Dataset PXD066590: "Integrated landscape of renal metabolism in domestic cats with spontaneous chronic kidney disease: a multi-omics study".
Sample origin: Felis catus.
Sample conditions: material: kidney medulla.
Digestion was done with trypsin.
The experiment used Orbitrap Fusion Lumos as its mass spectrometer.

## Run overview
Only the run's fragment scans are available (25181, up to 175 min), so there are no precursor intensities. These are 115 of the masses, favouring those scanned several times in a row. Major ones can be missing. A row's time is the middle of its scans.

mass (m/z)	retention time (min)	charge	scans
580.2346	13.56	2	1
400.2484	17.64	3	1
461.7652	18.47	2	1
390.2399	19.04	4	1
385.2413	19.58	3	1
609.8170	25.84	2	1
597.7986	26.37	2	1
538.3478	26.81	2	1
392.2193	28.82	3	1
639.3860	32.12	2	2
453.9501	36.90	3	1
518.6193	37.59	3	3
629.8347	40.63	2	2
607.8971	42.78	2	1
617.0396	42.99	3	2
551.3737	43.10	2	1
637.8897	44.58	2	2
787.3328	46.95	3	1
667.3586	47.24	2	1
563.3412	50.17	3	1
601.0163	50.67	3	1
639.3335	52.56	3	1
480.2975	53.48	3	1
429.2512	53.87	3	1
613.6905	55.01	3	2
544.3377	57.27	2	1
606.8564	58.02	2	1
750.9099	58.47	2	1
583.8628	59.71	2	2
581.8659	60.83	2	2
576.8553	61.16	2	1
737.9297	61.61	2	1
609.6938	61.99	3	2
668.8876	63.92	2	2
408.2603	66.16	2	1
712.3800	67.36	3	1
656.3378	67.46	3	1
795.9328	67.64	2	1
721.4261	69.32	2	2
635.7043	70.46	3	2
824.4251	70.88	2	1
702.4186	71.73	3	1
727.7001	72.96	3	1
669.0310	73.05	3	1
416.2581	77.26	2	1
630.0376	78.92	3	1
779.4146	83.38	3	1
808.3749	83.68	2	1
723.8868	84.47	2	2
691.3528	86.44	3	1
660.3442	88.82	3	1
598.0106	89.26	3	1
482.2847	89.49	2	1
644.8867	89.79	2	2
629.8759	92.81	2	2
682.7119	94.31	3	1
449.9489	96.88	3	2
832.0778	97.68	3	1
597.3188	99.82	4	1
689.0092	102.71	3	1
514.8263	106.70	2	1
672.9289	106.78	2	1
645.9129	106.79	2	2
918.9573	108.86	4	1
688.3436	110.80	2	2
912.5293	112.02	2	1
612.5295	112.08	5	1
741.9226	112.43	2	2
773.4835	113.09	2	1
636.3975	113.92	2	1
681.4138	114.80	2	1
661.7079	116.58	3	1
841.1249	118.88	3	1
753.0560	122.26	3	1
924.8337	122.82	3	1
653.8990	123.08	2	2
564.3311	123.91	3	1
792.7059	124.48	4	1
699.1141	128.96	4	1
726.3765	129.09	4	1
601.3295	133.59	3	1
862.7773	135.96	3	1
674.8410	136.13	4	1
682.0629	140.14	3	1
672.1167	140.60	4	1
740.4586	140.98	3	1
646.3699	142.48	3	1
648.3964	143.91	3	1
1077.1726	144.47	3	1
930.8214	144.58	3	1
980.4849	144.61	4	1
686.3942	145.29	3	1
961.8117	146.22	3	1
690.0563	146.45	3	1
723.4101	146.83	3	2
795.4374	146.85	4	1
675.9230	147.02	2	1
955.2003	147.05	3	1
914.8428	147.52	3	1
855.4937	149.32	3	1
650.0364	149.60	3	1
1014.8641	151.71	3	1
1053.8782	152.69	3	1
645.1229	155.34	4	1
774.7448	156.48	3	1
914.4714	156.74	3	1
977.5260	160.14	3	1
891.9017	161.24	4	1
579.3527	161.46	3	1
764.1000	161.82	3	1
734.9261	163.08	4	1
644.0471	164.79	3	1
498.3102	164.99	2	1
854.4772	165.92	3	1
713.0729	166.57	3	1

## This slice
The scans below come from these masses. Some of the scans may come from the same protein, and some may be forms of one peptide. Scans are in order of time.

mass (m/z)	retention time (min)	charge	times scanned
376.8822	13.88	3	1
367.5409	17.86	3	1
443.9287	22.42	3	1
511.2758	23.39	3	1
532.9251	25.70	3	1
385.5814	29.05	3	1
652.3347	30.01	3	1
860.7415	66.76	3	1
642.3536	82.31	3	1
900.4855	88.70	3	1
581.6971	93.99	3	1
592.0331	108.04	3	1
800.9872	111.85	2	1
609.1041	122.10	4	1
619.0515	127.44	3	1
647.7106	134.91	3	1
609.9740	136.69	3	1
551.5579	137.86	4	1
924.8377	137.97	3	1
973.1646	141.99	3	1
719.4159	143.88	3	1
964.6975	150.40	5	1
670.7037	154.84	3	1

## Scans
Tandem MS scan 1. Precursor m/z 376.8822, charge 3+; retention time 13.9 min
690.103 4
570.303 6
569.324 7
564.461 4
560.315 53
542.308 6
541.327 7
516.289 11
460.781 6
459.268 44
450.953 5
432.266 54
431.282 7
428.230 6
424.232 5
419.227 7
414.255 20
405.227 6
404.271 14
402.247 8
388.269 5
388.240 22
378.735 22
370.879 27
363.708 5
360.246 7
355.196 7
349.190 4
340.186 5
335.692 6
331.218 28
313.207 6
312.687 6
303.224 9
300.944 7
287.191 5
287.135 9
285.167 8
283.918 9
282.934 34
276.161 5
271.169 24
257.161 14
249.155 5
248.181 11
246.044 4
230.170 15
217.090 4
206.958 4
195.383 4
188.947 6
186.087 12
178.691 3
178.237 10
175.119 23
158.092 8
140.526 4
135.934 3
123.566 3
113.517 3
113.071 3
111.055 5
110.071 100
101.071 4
Proposed peptides: {"[TMT6plex]-TTHTGQVR": 0.99}
Fragment ions:
  101.071 Q immonium
  110.071 H immonium
  158.092 y1-NH3
  175.119 y1
  186.087 int GQ
  230.170 tag ion
  257.161 y2-NH3
  276.161 b3-H2O(2+)
  285.167 b3(2+)
  287.135 int TGQ
  303.224 a1
  331.218 b1
  335.692 b4(2+)
  340.186 y6-H2O(2+)
  349.190 y6(2+)
  355.196 b5-H2O(2+)
  370.879 prec-H2O(3+)
  402.247 y3
  404.271 a2
  414.255 b2-H2O
  419.227 b6-H2O(2+)
  428.230 b6(2+)
  432.266 b2
  459.268 y4
  541.327 a3
  542.308 y5-H2O
  560.315 y5
  569.324 b3

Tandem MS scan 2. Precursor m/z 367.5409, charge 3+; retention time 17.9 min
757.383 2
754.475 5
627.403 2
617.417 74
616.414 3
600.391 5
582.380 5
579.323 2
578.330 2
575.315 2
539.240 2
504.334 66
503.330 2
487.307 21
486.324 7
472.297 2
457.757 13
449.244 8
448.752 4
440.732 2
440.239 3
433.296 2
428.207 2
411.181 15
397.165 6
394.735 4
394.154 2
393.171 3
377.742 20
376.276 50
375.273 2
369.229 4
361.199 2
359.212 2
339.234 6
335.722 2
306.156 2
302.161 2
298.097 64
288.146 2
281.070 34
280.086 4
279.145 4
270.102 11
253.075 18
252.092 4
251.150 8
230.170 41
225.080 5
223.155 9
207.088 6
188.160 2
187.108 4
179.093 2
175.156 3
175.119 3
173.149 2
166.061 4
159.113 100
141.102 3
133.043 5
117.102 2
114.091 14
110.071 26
Proposed peptides: {"SVC[Carbamidomethyl]HLQK[TMT6plex]": 0.99}
Fragment ions:
  110.071 H immonium
  133.043 C(cam) immonium
  159.113 a2
  187.108 b2
  223.155 int HL-CO
  230.170 tag ion
  251.150 int HL
  270.102 int C[Carbamidomethyl]H-CO
  298.097 int C[Carbamidomethyl]H
  369.229 y4-NH3(2+)
  376.276 y1
  377.742 y4(2+)
  397.165 int VC[Carbamidomethyl]H
  411.181 int C[Carbamidomethyl]HL
  449.244 y5-NH3(2+)
  457.757 y5(2+)
  486.324 y2-H2O
  487.307 y2-NH3
  504.334 y2
  539.240 int C[Carbamidomethyl]HLQ
  600.391 y3-NH3
  617.417 y3
  754.475 y4

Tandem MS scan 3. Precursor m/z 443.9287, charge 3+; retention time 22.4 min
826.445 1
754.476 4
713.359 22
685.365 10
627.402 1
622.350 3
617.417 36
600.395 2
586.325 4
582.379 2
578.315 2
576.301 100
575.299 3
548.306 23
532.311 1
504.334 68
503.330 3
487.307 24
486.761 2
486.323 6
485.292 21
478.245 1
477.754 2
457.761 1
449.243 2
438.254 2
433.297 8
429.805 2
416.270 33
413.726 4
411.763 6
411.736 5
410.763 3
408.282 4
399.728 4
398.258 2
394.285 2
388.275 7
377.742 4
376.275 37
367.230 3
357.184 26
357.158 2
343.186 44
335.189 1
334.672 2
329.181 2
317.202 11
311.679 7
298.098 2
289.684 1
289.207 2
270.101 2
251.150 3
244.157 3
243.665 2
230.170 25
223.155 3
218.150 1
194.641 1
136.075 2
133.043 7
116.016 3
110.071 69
Against scan 2, this peptide measures about 229.16 Da heavier. Recurring here: scan 2's y1, y2, y3, y4, y4(2+) and y5(2+). Moved by the same mass: scan 2's b2 to 416.270.
Proposed peptides: {"[TMT6plex]-SVC[Carbamidomethyl]HLQK[TMT6plex]": 0.99}
Fragment ions:
  110.071 H immonium
  133.043 C(cam) immonium
  223.155 int HL-CO
  230.170 tag ion
  244.157 y2-NH3(2+)
  251.150 int HL
  270.101 int C[Carbamidomethyl]H-CO
  289.207 a1
  298.098 int C[Carbamidomethyl]H
  317.202 b1
  357.184 b4(2+)
  376.275 y1
  377.742 y4(2+)
  388.275 a2
  398.258 b2-H2O
  413.726 b5(2+)
  416.270 b2
  438.254 prec-NH3(3+)
  449.243 y5-NH3(2+)
  457.761 y5(2+)
  477.754 b6(2+)
  486.323 y2-H2O
  487.307 y2-NH3
  504.334 y2
  548.306 a3
  576.301 b3
  600.395 y3-NH3
  617.417 y3
  685.365 a4
  713.359 b4
  754.476 y4
  826.445 b5

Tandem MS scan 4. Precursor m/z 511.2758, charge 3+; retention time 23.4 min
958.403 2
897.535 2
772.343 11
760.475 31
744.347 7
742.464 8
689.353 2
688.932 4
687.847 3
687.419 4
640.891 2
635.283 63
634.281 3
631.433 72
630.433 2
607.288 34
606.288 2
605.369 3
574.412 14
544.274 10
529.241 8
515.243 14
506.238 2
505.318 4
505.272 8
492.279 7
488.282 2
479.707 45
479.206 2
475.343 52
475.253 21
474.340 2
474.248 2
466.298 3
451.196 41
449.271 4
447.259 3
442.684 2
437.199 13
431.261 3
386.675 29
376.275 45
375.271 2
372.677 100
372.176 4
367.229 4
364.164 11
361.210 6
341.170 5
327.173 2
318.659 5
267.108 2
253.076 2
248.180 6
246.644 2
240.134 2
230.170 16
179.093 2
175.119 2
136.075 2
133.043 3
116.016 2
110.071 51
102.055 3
Proposed peptides: {"[TMT6plex]-MNC[Carbamidomethyl]HEGVVK[TMT6plex]": 0.99}
Fragment ions:
  102.055 E immonium
  110.071 H immonium
  133.043 C(cam) immonium
  230.170 tag ion
  267.108 int HE
  361.210 b1
  376.275 y1
  386.675 b4(2+)
  442.684 b5-NH3(2+)
  447.259 a2
  449.271 y6(2+)
  451.196 b5(2+)
  475.253 b2
  475.343 y2
  479.707 b6(2+)
  505.272 prec-H2O(3+)
  529.241 b7(2+)
  574.412 y3
  607.288 a3
  631.433 y4
  635.283 b3
  742.464 y5-H2O
  744.347 a4
  760.475 y5
  772.343 b4
  897.535 y6
  958.403 b6

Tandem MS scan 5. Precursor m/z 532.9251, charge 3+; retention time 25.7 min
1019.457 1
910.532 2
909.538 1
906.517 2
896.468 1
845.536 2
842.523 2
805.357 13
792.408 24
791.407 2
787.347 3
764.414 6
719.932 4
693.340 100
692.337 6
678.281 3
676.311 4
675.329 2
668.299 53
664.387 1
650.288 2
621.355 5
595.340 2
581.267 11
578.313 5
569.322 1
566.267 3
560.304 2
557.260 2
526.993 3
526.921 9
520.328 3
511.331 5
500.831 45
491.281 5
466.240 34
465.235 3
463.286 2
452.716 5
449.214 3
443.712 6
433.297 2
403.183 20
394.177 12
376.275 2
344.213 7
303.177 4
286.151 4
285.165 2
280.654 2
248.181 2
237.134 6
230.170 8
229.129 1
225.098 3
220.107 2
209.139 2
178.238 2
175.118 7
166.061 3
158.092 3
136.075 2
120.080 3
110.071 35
Proposed peptides: {"[TMT6plex]-NFSDVHSDYGAR": 0.99}
Fragment ions:
  110.071 H immonium
  120.080 F immonium
  136.075 Y immonium
  158.092 y1-NH3
  175.118 y1
  209.139 int VH-CO
  225.098 int HS
  229.129 y2-NH3
  230.170 tag ion
  237.134 int VH
  285.165 y3-H2O
  286.151 y3-NH3
  303.177 y3
  344.213 b1
  394.177 y7-H2O(2+)
  403.183 y7(2+)
  443.712 y8-H2O(2+)
  449.214 y4-NH3
  452.716 y8(2+)
  463.286 a2
  465.235 b6(2+)
  466.240 y4
  491.281 b2
  526.921 prec-H2O(3+)
  557.260 b8-H2O(2+)
  560.304 b3-H2O
  566.267 b8(2+)
  578.313 b3
  581.267 y5
  650.288 y6-H2O
  668.299 y6
  675.329 b4-H2O
  676.311 b10(2+)
  693.340 b4
  764.414 a5
  787.347 y7-H2O
  792.408 b5
  805.357 y7
  1019.457 y9

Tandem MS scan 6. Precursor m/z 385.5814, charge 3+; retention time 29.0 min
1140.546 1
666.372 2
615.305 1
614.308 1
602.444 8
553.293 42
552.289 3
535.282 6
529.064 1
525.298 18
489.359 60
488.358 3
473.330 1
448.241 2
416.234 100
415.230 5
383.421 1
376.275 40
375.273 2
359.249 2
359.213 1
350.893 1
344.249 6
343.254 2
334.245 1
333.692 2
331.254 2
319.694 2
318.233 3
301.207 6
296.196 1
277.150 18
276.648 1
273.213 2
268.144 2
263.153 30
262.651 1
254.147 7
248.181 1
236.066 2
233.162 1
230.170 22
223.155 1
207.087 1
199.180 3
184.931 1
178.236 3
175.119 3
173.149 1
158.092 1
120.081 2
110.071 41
Proposed peptides: none found

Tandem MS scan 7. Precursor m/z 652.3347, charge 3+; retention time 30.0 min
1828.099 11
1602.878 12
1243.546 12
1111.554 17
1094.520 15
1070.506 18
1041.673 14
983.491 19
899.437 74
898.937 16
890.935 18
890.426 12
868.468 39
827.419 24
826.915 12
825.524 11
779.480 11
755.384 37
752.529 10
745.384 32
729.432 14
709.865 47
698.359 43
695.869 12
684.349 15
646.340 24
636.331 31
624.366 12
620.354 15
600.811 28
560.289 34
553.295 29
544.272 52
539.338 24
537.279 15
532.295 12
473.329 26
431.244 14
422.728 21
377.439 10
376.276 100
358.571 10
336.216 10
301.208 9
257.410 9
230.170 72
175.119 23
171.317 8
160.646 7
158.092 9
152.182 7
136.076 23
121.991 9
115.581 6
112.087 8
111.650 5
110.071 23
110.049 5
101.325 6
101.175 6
Proposed peptides: {"[TMT6plex]-SNEQRQDIAFAYQR": 0.99}
Fragment ions:
  112.087 R-NH3 immonium
  136.076 Y immonium
  158.092 y1-NH3
  175.119 y1
  230.170 tag ion
  422.728 b5(2+)
  431.244 b2
  532.295 a3
  537.279 y4
  544.272 b7(2+)
  560.289 b3
  600.811 b8(2+)
  636.331 b9(2+)
  684.349 y5
  698.359 y11(2+)
  709.865 b10(2+)
  745.384 b11(2+)
  755.384 y6
  826.915 b12(2+)
  827.419 b5-NH3
  868.468 y7
  983.491 y8
  1070.506 b7-NH3
  1094.520 y9-NH3
  1111.554 y9

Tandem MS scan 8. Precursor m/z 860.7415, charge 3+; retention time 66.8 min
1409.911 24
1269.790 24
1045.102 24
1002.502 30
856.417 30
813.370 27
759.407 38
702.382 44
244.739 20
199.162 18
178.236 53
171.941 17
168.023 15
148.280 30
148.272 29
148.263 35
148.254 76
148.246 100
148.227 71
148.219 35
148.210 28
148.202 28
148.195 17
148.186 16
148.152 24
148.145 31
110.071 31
Proposed peptides: {"[TMT6plex]-C[Carbamidomethyl]QIAGWGHQDENVSGYSSSLR": 0.90}
Fragment ions:
  110.071 H immonium
  702.382 b4
  759.407 b5
  813.370 b12(2+)
  856.417 y8
  1002.502 b7

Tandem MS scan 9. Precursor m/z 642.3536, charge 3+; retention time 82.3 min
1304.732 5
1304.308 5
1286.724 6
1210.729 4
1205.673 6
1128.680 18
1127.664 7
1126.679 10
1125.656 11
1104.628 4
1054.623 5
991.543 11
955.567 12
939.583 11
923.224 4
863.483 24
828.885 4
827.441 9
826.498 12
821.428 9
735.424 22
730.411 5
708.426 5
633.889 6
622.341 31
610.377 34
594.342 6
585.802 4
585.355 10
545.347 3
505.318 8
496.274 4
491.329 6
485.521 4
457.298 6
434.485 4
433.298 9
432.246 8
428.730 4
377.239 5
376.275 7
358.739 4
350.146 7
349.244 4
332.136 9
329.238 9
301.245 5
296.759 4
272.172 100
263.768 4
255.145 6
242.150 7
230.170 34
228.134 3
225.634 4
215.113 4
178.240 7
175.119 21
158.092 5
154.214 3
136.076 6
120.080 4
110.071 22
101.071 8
Proposed peptides: {"[TMT6plex]-FTGSIQQLTVHPDPR": 0.99}
Fragment ions:
  101.071 Q immonium
  110.071 H immonium
  120.080 F immonium
  158.092 y1-NH3
  175.119 y1
  230.170 tag ion
  242.150 int IQ
  255.145 y2-NH3
  272.172 y2
  349.244 a1
  350.146 int HPD
  377.239 b1
  594.342 a4
  622.341 b4
  735.424 b5
  821.428 y7
  827.441 b13(2+)
  863.483 b6
  991.543 b7
  1104.628 b8
  1205.673 b9
  1286.724 b10-H2O
  1304.732 b10

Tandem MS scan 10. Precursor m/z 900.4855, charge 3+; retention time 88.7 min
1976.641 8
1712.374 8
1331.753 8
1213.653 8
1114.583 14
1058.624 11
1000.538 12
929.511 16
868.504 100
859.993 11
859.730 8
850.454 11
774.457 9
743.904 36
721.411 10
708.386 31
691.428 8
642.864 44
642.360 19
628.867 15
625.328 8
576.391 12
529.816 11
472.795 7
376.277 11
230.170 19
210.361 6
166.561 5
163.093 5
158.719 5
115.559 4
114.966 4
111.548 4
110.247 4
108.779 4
Proposed peptides: {"[TMT6plex]-VK[TMT6plex]EENPEMAVNASSIPEQIR": 0.90}
Fragment ions:
  230.170 tag ion
  472.795 b4(2+)
  529.816 b5(2+)
  625.328 y5-NH3
  642.360 y5
  642.864 b7(2+)
  708.386 b8(2+)
  743.904 b9(2+)
  850.454 b11(2+)
  929.511 y8
  1000.538 y9
  1058.624 b5
  1114.583 y10
  1213.653 y11

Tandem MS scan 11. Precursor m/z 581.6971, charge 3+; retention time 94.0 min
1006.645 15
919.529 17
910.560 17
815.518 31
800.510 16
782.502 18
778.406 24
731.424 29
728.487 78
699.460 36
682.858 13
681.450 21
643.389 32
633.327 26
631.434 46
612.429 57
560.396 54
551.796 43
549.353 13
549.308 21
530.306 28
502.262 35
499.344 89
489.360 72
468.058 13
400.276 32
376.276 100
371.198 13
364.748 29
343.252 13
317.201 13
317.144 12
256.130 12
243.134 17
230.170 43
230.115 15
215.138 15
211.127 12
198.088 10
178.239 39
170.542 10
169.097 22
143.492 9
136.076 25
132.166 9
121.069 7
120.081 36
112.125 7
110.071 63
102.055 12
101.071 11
Proposed peptides: {"[TMT6plex]-AVVLSTQSPAALK[TMT6plex]": 0.99}
Fragment ions:
  101.071 Q immonium
  169.097 int PA
  230.115 int TQ
  230.170 tag ion
  256.130 int SPA
  317.144 int STQ
  364.748 y5(2+)
  376.276 y1
  400.276 b2
  489.360 y2
  499.344 b3
  560.396 y3
  612.429 b4
  631.434 y4
  681.450 b5-H2O
  699.460 b5
  728.487 y5
  782.502 b6-H2O
  800.510 b6
  815.518 y6
  910.560 b7-H2O

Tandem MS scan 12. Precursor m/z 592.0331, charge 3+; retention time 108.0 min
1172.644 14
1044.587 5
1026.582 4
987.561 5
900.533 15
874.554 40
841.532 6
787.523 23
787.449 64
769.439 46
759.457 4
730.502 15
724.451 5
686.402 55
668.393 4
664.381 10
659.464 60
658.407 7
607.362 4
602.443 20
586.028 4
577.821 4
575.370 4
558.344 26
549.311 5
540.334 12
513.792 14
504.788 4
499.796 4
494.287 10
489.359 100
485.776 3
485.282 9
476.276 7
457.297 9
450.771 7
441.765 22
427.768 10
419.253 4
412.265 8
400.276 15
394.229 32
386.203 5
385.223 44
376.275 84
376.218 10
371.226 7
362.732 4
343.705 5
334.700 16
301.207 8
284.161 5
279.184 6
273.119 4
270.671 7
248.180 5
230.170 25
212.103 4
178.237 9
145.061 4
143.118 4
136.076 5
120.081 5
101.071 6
Proposed peptides: {"[TMT6plex]-AVGTQTLSGAGLLK[TMT6plex]": 0.99}
Fragment ions:
  101.071 Q immonium
  145.061 int SG
  230.170 tag ion
  273.119 int SGAG
  301.207 b1
  376.275 y1
  386.203 int VGTQ
  400.276 b2
  457.297 b3
  489.359 y2
  540.334 b4-H2O
  558.344 b4
  586.028 prec-H2O(3+)
  602.443 y3
  658.407 a5
  659.464 y4
  668.393 b5-H2O
  686.402 b5
  730.502 y5
  759.457 a6
  769.439 b6-H2O
  787.449 b6
  787.523 y6
  874.554 y7
  900.533 b7
  987.561 b8
  1026.582 b9-H2O
  1044.587 b9
  1172.644 b11

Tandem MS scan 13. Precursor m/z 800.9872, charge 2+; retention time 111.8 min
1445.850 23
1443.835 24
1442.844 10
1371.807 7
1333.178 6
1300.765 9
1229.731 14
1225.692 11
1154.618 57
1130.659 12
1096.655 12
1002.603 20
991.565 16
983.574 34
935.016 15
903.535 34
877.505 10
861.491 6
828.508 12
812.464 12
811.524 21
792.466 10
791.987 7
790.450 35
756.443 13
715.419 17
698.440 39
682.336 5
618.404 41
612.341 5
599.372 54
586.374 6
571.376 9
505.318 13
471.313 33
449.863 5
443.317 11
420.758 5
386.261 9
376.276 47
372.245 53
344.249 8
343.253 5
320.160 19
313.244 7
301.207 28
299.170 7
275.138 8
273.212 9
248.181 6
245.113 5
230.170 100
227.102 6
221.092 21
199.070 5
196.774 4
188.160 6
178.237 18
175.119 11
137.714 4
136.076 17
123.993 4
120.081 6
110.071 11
Proposed peptides: {"[TMT6plex]-AAVQVLGDIEK[TMT6plex]": 0.99}
Fragment ions:
  230.170 tag ion
  273.212 a1
  299.170 int AVQ
  301.207 b1
  344.249 a2
  372.245 b2
  376.276 y1
  443.317 a3
  471.313 b3
  505.318 y2
  571.376 a4
  599.372 b4
  618.404 y3
  698.440 b5
  715.419 y4-H2O
  790.450 y5
  791.987 prec-H2O(2+)
  792.466 prec-NH3(2+)
  811.524 b6
  903.535 y6
  983.574 b8
  1002.603 y7
  1096.655 b9
  1130.659 y8
  1225.692 b10
  1229.731 y9
  1300.765 y10

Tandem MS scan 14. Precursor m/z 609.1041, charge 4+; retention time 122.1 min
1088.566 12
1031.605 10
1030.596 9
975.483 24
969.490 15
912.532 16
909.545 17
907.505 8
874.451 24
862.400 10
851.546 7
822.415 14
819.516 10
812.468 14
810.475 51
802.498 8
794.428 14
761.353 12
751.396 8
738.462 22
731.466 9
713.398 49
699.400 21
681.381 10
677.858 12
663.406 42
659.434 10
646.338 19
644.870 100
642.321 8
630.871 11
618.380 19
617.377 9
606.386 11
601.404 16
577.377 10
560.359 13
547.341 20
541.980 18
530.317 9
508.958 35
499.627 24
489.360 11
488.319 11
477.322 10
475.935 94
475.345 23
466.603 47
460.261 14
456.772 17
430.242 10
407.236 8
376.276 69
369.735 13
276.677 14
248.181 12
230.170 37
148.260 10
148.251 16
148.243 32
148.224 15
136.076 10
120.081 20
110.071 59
Proposed peptides: {"[TMT6plex]-TEWLDGK[TMT6plex]HVVFGMVK[TMT6plex]": 0.99}
Fragment ions:
  110.071 H immonium
  120.081 F immonium
  230.170 tag ion
  376.276 y1
  460.261 b2
  475.345 y2
  475.935 b8(3+)
  508.958 b9(3+)
  530.317 int DGK[TMT6plex]
  541.980 b10(3+)
  606.386 y3
  644.870 b7(2+)
  646.338 b3
  663.406 y4
  713.398 b8(2+)
  810.475 y5
  812.468 b10(2+)
  874.451 b5
  909.545 y6

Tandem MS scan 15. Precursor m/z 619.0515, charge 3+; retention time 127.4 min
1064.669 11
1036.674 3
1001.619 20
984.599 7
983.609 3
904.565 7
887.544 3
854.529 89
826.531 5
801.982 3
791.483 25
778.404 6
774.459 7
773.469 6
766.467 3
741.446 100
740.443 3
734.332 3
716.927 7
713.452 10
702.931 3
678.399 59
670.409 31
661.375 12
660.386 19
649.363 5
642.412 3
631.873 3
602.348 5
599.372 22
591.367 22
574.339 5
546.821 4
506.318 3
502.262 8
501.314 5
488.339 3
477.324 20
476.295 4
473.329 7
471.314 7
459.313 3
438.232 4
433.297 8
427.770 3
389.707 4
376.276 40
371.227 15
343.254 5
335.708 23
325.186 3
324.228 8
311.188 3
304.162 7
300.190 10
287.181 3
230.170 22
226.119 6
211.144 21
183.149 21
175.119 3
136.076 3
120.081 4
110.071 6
Proposed peptides: {"[TMT6plex]-LQQAALPLLSNTK[TMT6plex]": 0.99}
Fragment ions:
  183.149 int LP-CO
  211.144 int LP
  230.170 tag ion
  287.181 y3-H2O(2+)
  324.228 int LPL
  343.254 b1
  376.276 y1
  459.313 y2-H2O
  471.314 b2
  477.324 y2
  501.314 y7(2+)
  574.339 y3-NH3
  591.367 y3
  599.372 b3
  642.412 a4
  660.386 y4-H2O
  661.375 y4-NH3
  670.409 b4
  678.399 y4
  713.452 a5
  741.446 b5
  773.469 y5-H2O
  774.459 y5-NH3
  791.483 y5
  826.531 a6
  854.529 b6
  887.544 y6-NH3
  904.565 y6
  983.609 y7-H2O
  984.599 y7-NH3
  1001.619 y7
  1036.674 a8
  1064.669 b8

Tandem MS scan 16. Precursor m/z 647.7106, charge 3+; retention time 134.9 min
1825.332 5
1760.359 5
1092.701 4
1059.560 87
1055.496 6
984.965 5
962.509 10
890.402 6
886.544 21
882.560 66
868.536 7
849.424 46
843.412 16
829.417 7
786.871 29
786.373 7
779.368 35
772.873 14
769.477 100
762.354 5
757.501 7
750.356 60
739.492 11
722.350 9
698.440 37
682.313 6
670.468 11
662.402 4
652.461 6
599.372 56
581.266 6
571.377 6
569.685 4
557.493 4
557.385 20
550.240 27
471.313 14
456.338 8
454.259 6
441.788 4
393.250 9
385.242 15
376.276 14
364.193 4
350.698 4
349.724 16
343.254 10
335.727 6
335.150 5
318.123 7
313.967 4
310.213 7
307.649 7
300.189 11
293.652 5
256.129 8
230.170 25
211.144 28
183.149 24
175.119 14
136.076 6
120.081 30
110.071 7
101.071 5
Proposed peptides: {"[TMT6plex]-LQQVALPLVTVSQC[Carbamidomethyl]R": 0.99}
Fragment ions:
  101.071 Q immonium
  175.119 y1
  183.149 int LP-CO
  211.144 int LP
  230.170 tag ion
  300.189 int VTV
  310.213 int PLV
  318.123 y2-NH3
  335.150 y2
  343.254 b1
  471.313 b2
  550.240 y4
  571.377 a3
  599.372 b3
  698.440 b4
  750.356 y6
  769.477 b5
  849.424 y7
  882.560 b6
  962.509 y8
  1059.560 y9
  1092.701 b8

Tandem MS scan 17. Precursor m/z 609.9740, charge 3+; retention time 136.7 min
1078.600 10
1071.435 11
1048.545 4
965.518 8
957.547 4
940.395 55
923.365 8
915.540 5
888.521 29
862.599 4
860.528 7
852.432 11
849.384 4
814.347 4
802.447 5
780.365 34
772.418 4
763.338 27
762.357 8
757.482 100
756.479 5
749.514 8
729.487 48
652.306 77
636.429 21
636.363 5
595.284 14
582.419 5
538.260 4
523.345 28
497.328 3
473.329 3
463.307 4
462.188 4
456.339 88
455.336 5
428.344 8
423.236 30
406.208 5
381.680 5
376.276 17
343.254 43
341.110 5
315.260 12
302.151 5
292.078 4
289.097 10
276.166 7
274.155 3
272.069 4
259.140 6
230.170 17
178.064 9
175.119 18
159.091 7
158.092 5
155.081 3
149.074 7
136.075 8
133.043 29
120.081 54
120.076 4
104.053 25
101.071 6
Proposed peptides: {"[TMT6plex]-IIPGFMC[Carbamidomethyl]QGGDFTR": 0.99}
Fragment ions:
  101.071 Q immonium
  104.053 M immonium
  120.081 F immonium
  133.043 C(cam) immonium
  155.081 int PG
  158.092 y1-NH3
  175.119 y1
  230.170 tag ion
  259.140 y2-NH3
  276.166 y2
  289.097 int C[Carbamidomethyl]Q
  292.078 int MC[Carbamidomethyl]
  302.151 int PGF
  315.260 a1
  343.254 b1
  381.680 y7-H2O(2+)
  406.208 y3-NH3
  423.236 y3
  428.344 a2
  456.339 b2
  462.188 y8-NH3(2+)
  538.260 y4
  595.284 y5
  652.306 y6
  729.487 a5
  757.482 b5
  762.357 y7-H2O
  763.338 y7-NH3
  780.365 y7
  860.528 a6
  888.521 b6
  923.365 y8-NH3
  940.395 y8
  1048.545 b7
  1071.435 y9

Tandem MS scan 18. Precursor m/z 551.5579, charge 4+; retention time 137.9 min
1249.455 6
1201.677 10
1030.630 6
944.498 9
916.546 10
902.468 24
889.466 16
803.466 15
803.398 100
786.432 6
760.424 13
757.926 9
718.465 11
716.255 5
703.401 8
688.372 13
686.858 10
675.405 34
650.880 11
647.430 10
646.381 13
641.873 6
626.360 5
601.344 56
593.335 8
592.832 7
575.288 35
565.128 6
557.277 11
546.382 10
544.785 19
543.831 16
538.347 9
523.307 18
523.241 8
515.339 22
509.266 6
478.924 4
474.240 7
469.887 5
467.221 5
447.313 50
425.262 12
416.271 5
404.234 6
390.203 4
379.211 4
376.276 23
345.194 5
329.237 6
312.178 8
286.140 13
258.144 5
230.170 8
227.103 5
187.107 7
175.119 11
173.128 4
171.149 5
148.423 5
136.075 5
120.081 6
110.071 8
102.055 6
Proposed peptides: {"[TMT6plex]-DETLDVVN[Deamidated]GLLQHILHR with an M+1 precursor": 0.90}
Fragment ions:
  102.055 E immonium
  110.071 H immonium
  175.119 y1
  230.170 tag ion
  286.140 int N[Deamidated]GL
  312.178 y2
  345.194 b1
  379.211 int LQH
  425.262 y3
  474.240 b2
  538.347 y4
  543.831 y9(2+)
  557.277 b3-H2O
  575.288 b3
  592.832 y10-NH3(2+)
  593.335 y10-NH3(2+) M+1
  601.344 y10(2+)
  650.880 y11(2+)
  675.405 y5
  688.372 b4
  757.926 y13(2+)
  786.432 y6-NH3
  803.398 b5
  803.466 y6
  902.468 b6
  916.546 y7
  1201.677 y10

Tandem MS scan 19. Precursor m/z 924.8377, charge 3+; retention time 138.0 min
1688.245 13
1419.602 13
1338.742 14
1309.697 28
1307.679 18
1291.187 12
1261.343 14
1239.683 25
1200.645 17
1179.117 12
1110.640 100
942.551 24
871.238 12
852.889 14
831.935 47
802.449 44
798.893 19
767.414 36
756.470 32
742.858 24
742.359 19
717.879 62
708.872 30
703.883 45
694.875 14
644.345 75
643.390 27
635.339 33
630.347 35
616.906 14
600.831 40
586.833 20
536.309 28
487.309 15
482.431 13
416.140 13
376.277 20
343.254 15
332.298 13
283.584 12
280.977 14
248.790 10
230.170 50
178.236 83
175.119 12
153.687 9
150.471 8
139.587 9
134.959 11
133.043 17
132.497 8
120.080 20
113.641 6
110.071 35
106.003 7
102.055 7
Proposed peptides: {"[TMT6plex]-EK[TMT6plex]PEEESFVEPAWLVQLQR": 0.99}
Fragment ions:
  102.055 E immonium
  120.080 F immonium
  175.119 y1
  230.170 tag ion
  536.309 b5(2+)
  600.831 b6(2+)
  635.339 b7-H2O(2+)
  643.390 y5
  644.345 b7(2+)
  708.872 b8-H2O(2+)
  717.879 b8(2+)
  756.470 y6
  767.414 b9(2+)
  831.935 b10(2+)
  942.551 b4
  1110.640 y9
  1179.117 b16(2+)
  1200.645 b6
  1239.683 y10
  1291.187 b18-NH3(2+)
  1338.742 y11

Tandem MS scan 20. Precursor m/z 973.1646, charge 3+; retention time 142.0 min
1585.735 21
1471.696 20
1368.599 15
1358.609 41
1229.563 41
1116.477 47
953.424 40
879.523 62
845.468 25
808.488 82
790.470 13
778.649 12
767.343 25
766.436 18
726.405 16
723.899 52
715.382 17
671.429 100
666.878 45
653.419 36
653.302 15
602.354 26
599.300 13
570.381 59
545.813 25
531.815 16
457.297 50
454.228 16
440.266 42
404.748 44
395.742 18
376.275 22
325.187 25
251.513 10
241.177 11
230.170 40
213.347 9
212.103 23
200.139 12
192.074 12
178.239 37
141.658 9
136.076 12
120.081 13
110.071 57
Proposed peptides: {"[TMT6plex]-NIITHAPNLENIELYWNSYNNR": 0.99}
Fragment ions:
  110.071 H immonium
  136.076 Y immonium
  212.103 int PN
  230.170 tag ion
  325.187 int PNL
  395.742 b5-H2O(2+)
  404.748 b5(2+)
  440.266 b6(2+)
  454.228 int PNLE
  457.297 b2
  545.813 b8(2+)
  570.381 b3
  602.354 b9(2+)
  653.302 y5
  653.419 b4-H2O
  666.878 b10(2+)
  671.429 b4
  715.382 b11-NH3(2+)
  723.899 b11(2+)
  767.343 y6
  790.470 b5-H2O
  808.488 b5
  879.523 b6
  953.424 y7
  1116.477 y8
  1229.563 y9
  1358.609 y10
  1471.696 y11
  1585.735 y12

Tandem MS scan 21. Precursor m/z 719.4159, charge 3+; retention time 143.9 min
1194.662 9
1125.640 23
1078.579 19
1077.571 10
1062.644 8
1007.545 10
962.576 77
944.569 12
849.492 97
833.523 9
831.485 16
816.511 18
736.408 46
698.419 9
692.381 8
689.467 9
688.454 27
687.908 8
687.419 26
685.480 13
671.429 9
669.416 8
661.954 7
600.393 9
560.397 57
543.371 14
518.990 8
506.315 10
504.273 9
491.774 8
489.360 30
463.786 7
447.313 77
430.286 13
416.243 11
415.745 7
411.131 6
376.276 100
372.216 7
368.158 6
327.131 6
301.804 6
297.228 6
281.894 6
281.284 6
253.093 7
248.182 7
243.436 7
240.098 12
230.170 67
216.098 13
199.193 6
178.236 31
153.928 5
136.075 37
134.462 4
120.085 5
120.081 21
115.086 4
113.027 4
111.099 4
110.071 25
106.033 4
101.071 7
Proposed peptides: {"[TMT6plex]-YLETLLYSQQQLAK[TMT6plex]": 0.99}
Fragment ions:
  101.071 Q immonium
  136.075 Y immonium
  216.098 int SQ
  230.170 tag ion
  376.276 y1
  430.286 y2-NH3
  447.313 y2
  506.315 b2
  543.371 y3-NH3
  560.397 y3
  671.429 y4-NH3
  688.454 y4
  736.408 b4
  816.511 y5
  831.485 b5-H2O
  849.492 b5
  944.569 y6
  962.576 b6
  1125.640 b7
  1194.662 y8

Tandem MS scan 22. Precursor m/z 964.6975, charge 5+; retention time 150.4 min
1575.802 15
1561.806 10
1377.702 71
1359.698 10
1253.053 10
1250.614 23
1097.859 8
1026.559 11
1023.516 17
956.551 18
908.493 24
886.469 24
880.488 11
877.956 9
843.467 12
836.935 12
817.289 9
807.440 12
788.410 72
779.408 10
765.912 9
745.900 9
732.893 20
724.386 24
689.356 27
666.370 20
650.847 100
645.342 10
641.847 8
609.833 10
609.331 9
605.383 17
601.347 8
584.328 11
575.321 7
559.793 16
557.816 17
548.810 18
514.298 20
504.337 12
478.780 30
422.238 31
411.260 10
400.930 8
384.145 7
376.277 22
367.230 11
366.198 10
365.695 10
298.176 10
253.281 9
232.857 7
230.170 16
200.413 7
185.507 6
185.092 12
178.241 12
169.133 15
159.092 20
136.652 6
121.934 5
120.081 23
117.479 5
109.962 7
Proposed peptides: {"[TMT6plex]-HPHELLASADFQPVPSIIGVNNDEYGWLIPSGLDTSDTQK[TMT6plex]": 0.99}
Fragment ions:
  120.081 F immonium
  159.092 W immonium
  185.092 int PS
  230.170 tag ion
  298.176 int PSI
  365.695 b4(2+)
  367.230 b1
  376.277 y1
  411.260 int PSII
  422.238 b5(2+)
  478.780 b6(2+)
  504.337 y2
  514.298 b7(2+)
  548.810 b8-H2O(2+)
  557.816 b8(2+)
  559.793 y8-H2O(2+)
  584.328 b9-H2O(2+)
  601.347 b3
  605.383 y3
  641.847 b10-H2O(2+)
  650.847 b10(2+)
  689.356 y11(2+)
  724.386 b11(2+)
  745.900 y12(2+)
  779.408 b12-H2O(2+)
  788.410 b12(2+)
  807.440 y5
  836.935 b13(2+)
  843.467 b5
  877.956 b14-NH3(2+)
  886.469 b14(2+)
  908.493 y6
  956.551 b6
  1023.516 y7
  1359.698 y11-H2O
  1377.702 y11
  1575.802 b12

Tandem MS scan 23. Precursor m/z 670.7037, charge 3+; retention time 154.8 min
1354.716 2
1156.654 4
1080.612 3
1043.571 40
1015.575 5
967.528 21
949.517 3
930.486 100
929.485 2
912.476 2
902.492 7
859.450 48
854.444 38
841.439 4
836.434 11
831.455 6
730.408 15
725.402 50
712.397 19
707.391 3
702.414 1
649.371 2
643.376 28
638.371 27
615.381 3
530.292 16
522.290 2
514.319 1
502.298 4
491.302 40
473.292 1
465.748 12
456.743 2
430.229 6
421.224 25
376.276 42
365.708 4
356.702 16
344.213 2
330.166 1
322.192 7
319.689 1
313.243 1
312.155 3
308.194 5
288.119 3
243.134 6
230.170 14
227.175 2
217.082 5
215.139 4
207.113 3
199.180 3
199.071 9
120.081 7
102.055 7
Proposed peptides: {"[TMT6plex]-GGWLSEAIIESFDK[TMT6plex]": 0.99}
Fragment ions:
  102.055 E immonium
  120.081 F immonium
  199.071 int SE-H2O
  199.180 int II-CO
  215.139 int IE-CO
  217.082 int SE
  227.175 int II
  230.170 tag ion
  243.134 int IE
  288.119 int SEA
  312.155 int LSE-H2O
  319.689 y3(2+)
  330.166 int LSE
  344.213 b2
  376.276 y1
  473.292 y2-H2O
  491.302 y2
  502.298 a3
  530.292 b3
  615.381 a4
  638.371 y3
  643.376 b4
  702.414 a5
  707.391 y4-H2O
  712.397 b5-H2O
  725.402 y4
  730.408 b5
  831.455 a6
  836.434 y5-H2O
  841.439 b6-H2O
  854.444 y5
  859.450 b6
  902.492 a7
  912.476 b7-H2O
  930.486 b7
  949.517 y6-H2O
  967.528 y6
  1015.575 a8
  1043.571 b8
  1080.612 y7
  1156.654 b9
  1354.716 b11-H2O

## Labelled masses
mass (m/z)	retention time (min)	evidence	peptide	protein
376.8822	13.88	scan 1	[TMT6plex]-TTHTGQVR	CES2
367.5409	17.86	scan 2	SVC[Carbamidomethyl]HLQK[TMT6plex]	ANXA2
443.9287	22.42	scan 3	[TMT6plex]-SVC[Carbamidomethyl]HLQK[TMT6plex]	ANXA2
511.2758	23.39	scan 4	[TMT6plex]-MNC[Carbamidomethyl]HEGVVK[TMT6plex]	RNASE4
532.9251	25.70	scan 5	[TMT6plex]-NFSDVHSDYGAR	CAT
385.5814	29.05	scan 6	unknown	-
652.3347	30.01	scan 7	[TMT6plex]-SNEQRQDIAFAYQR	ANXA2
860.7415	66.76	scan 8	[TMT6plex]-C[Carbamidomethyl]QIAGWGHQDENVSGYSSSLR	HGFAC
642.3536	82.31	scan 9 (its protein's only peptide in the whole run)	[TMT6plex]-FTGSIQQLTVHPDPR	COL15A1 (rests on one peptide)
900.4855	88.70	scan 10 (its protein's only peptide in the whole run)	[TMT6plex]-VK[TMT6plex]EENPEMAVNASSIPEQIR	STK39 (rests on one peptide)
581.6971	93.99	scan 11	[TMT6plex]-AVVLSTQSPAALK[TMT6plex]	ARHGEF16
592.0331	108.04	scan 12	[TMT6plex]-AVGTQTLSGAGLLK[TMT6plex]	SNX1
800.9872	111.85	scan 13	[TMT6plex]-AAVQVLGDIEK[TMT6plex]	MMUT
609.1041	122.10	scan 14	[TMT6plex]-TEWLDGK[TMT6plex]HVVFGMVK[TMT6plex]	PPIA
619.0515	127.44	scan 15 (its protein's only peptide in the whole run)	[TMT6plex]-LQQAALPLLSNTK[TMT6plex]	chymotrypsin (A0ABI7W2C9) (rests on one peptide)
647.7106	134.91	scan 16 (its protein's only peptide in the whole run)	[TMT6plex]-LQQVALPLVTVSQC[Carbamidomethyl]R	Peptidase S1 domain-containing protein (A0ABI7W6D9) (rests on one peptide)
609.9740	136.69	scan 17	[TMT6plex]-IIPGFMC[Carbamidomethyl]QGGDFTR	PPIA
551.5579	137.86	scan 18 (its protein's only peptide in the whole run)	[TMT6plex]-DETLDVVN[Deamidated]GLLQHILHR with an M+1 precursor	NT5C3A (rests on one peptide)
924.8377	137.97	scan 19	[TMT6plex]-EK[TMT6plex]PEEESFVEPAWLVQLQR	SEC16A
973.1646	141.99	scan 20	[TMT6plex]-NIITHAPNLENIELYWNSYNNR	NDRG2
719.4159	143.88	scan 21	[TMT6plex]-YLETLLYSQQQLAK[TMT6plex]	SNX1
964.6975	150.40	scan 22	[TMT6plex]-HPHELLASADFQPVPSIIGVNNDEYGWLIPSGLDTSDTQK[TMT6plex]	CES2
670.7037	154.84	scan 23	[TMT6plex]-GGWLSEAIIESFDK[TMT6plex]	GBA3

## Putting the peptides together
- Scans 1 and 22: 2 peptides of Carboxylic ester hydrolase (CES2, A0ABI7W7D5). These scans cover residues 54-61 and 341-380 of its 611 residues.
- Scans 2, 3 and 7: 2 peptides of Annexin (ANXA2, A0ABI8A2K9). These scans cover residues 72-85 and 229-235 of its 347 residues.
- Scans 12 and 21: 2 peptides of Sorting nexin-1 (SNX1, A0ABI8A4Z1). These scans cover residues 272-285 and 495-508 of its 521 residues.
- Scans 14 and 17: 2 peptides of Peptidyl-prolyl cis-trans isomerase A (PPIA, Q8HXS3). These scans cover residues 56-69 and 119-133 of its 164 residues.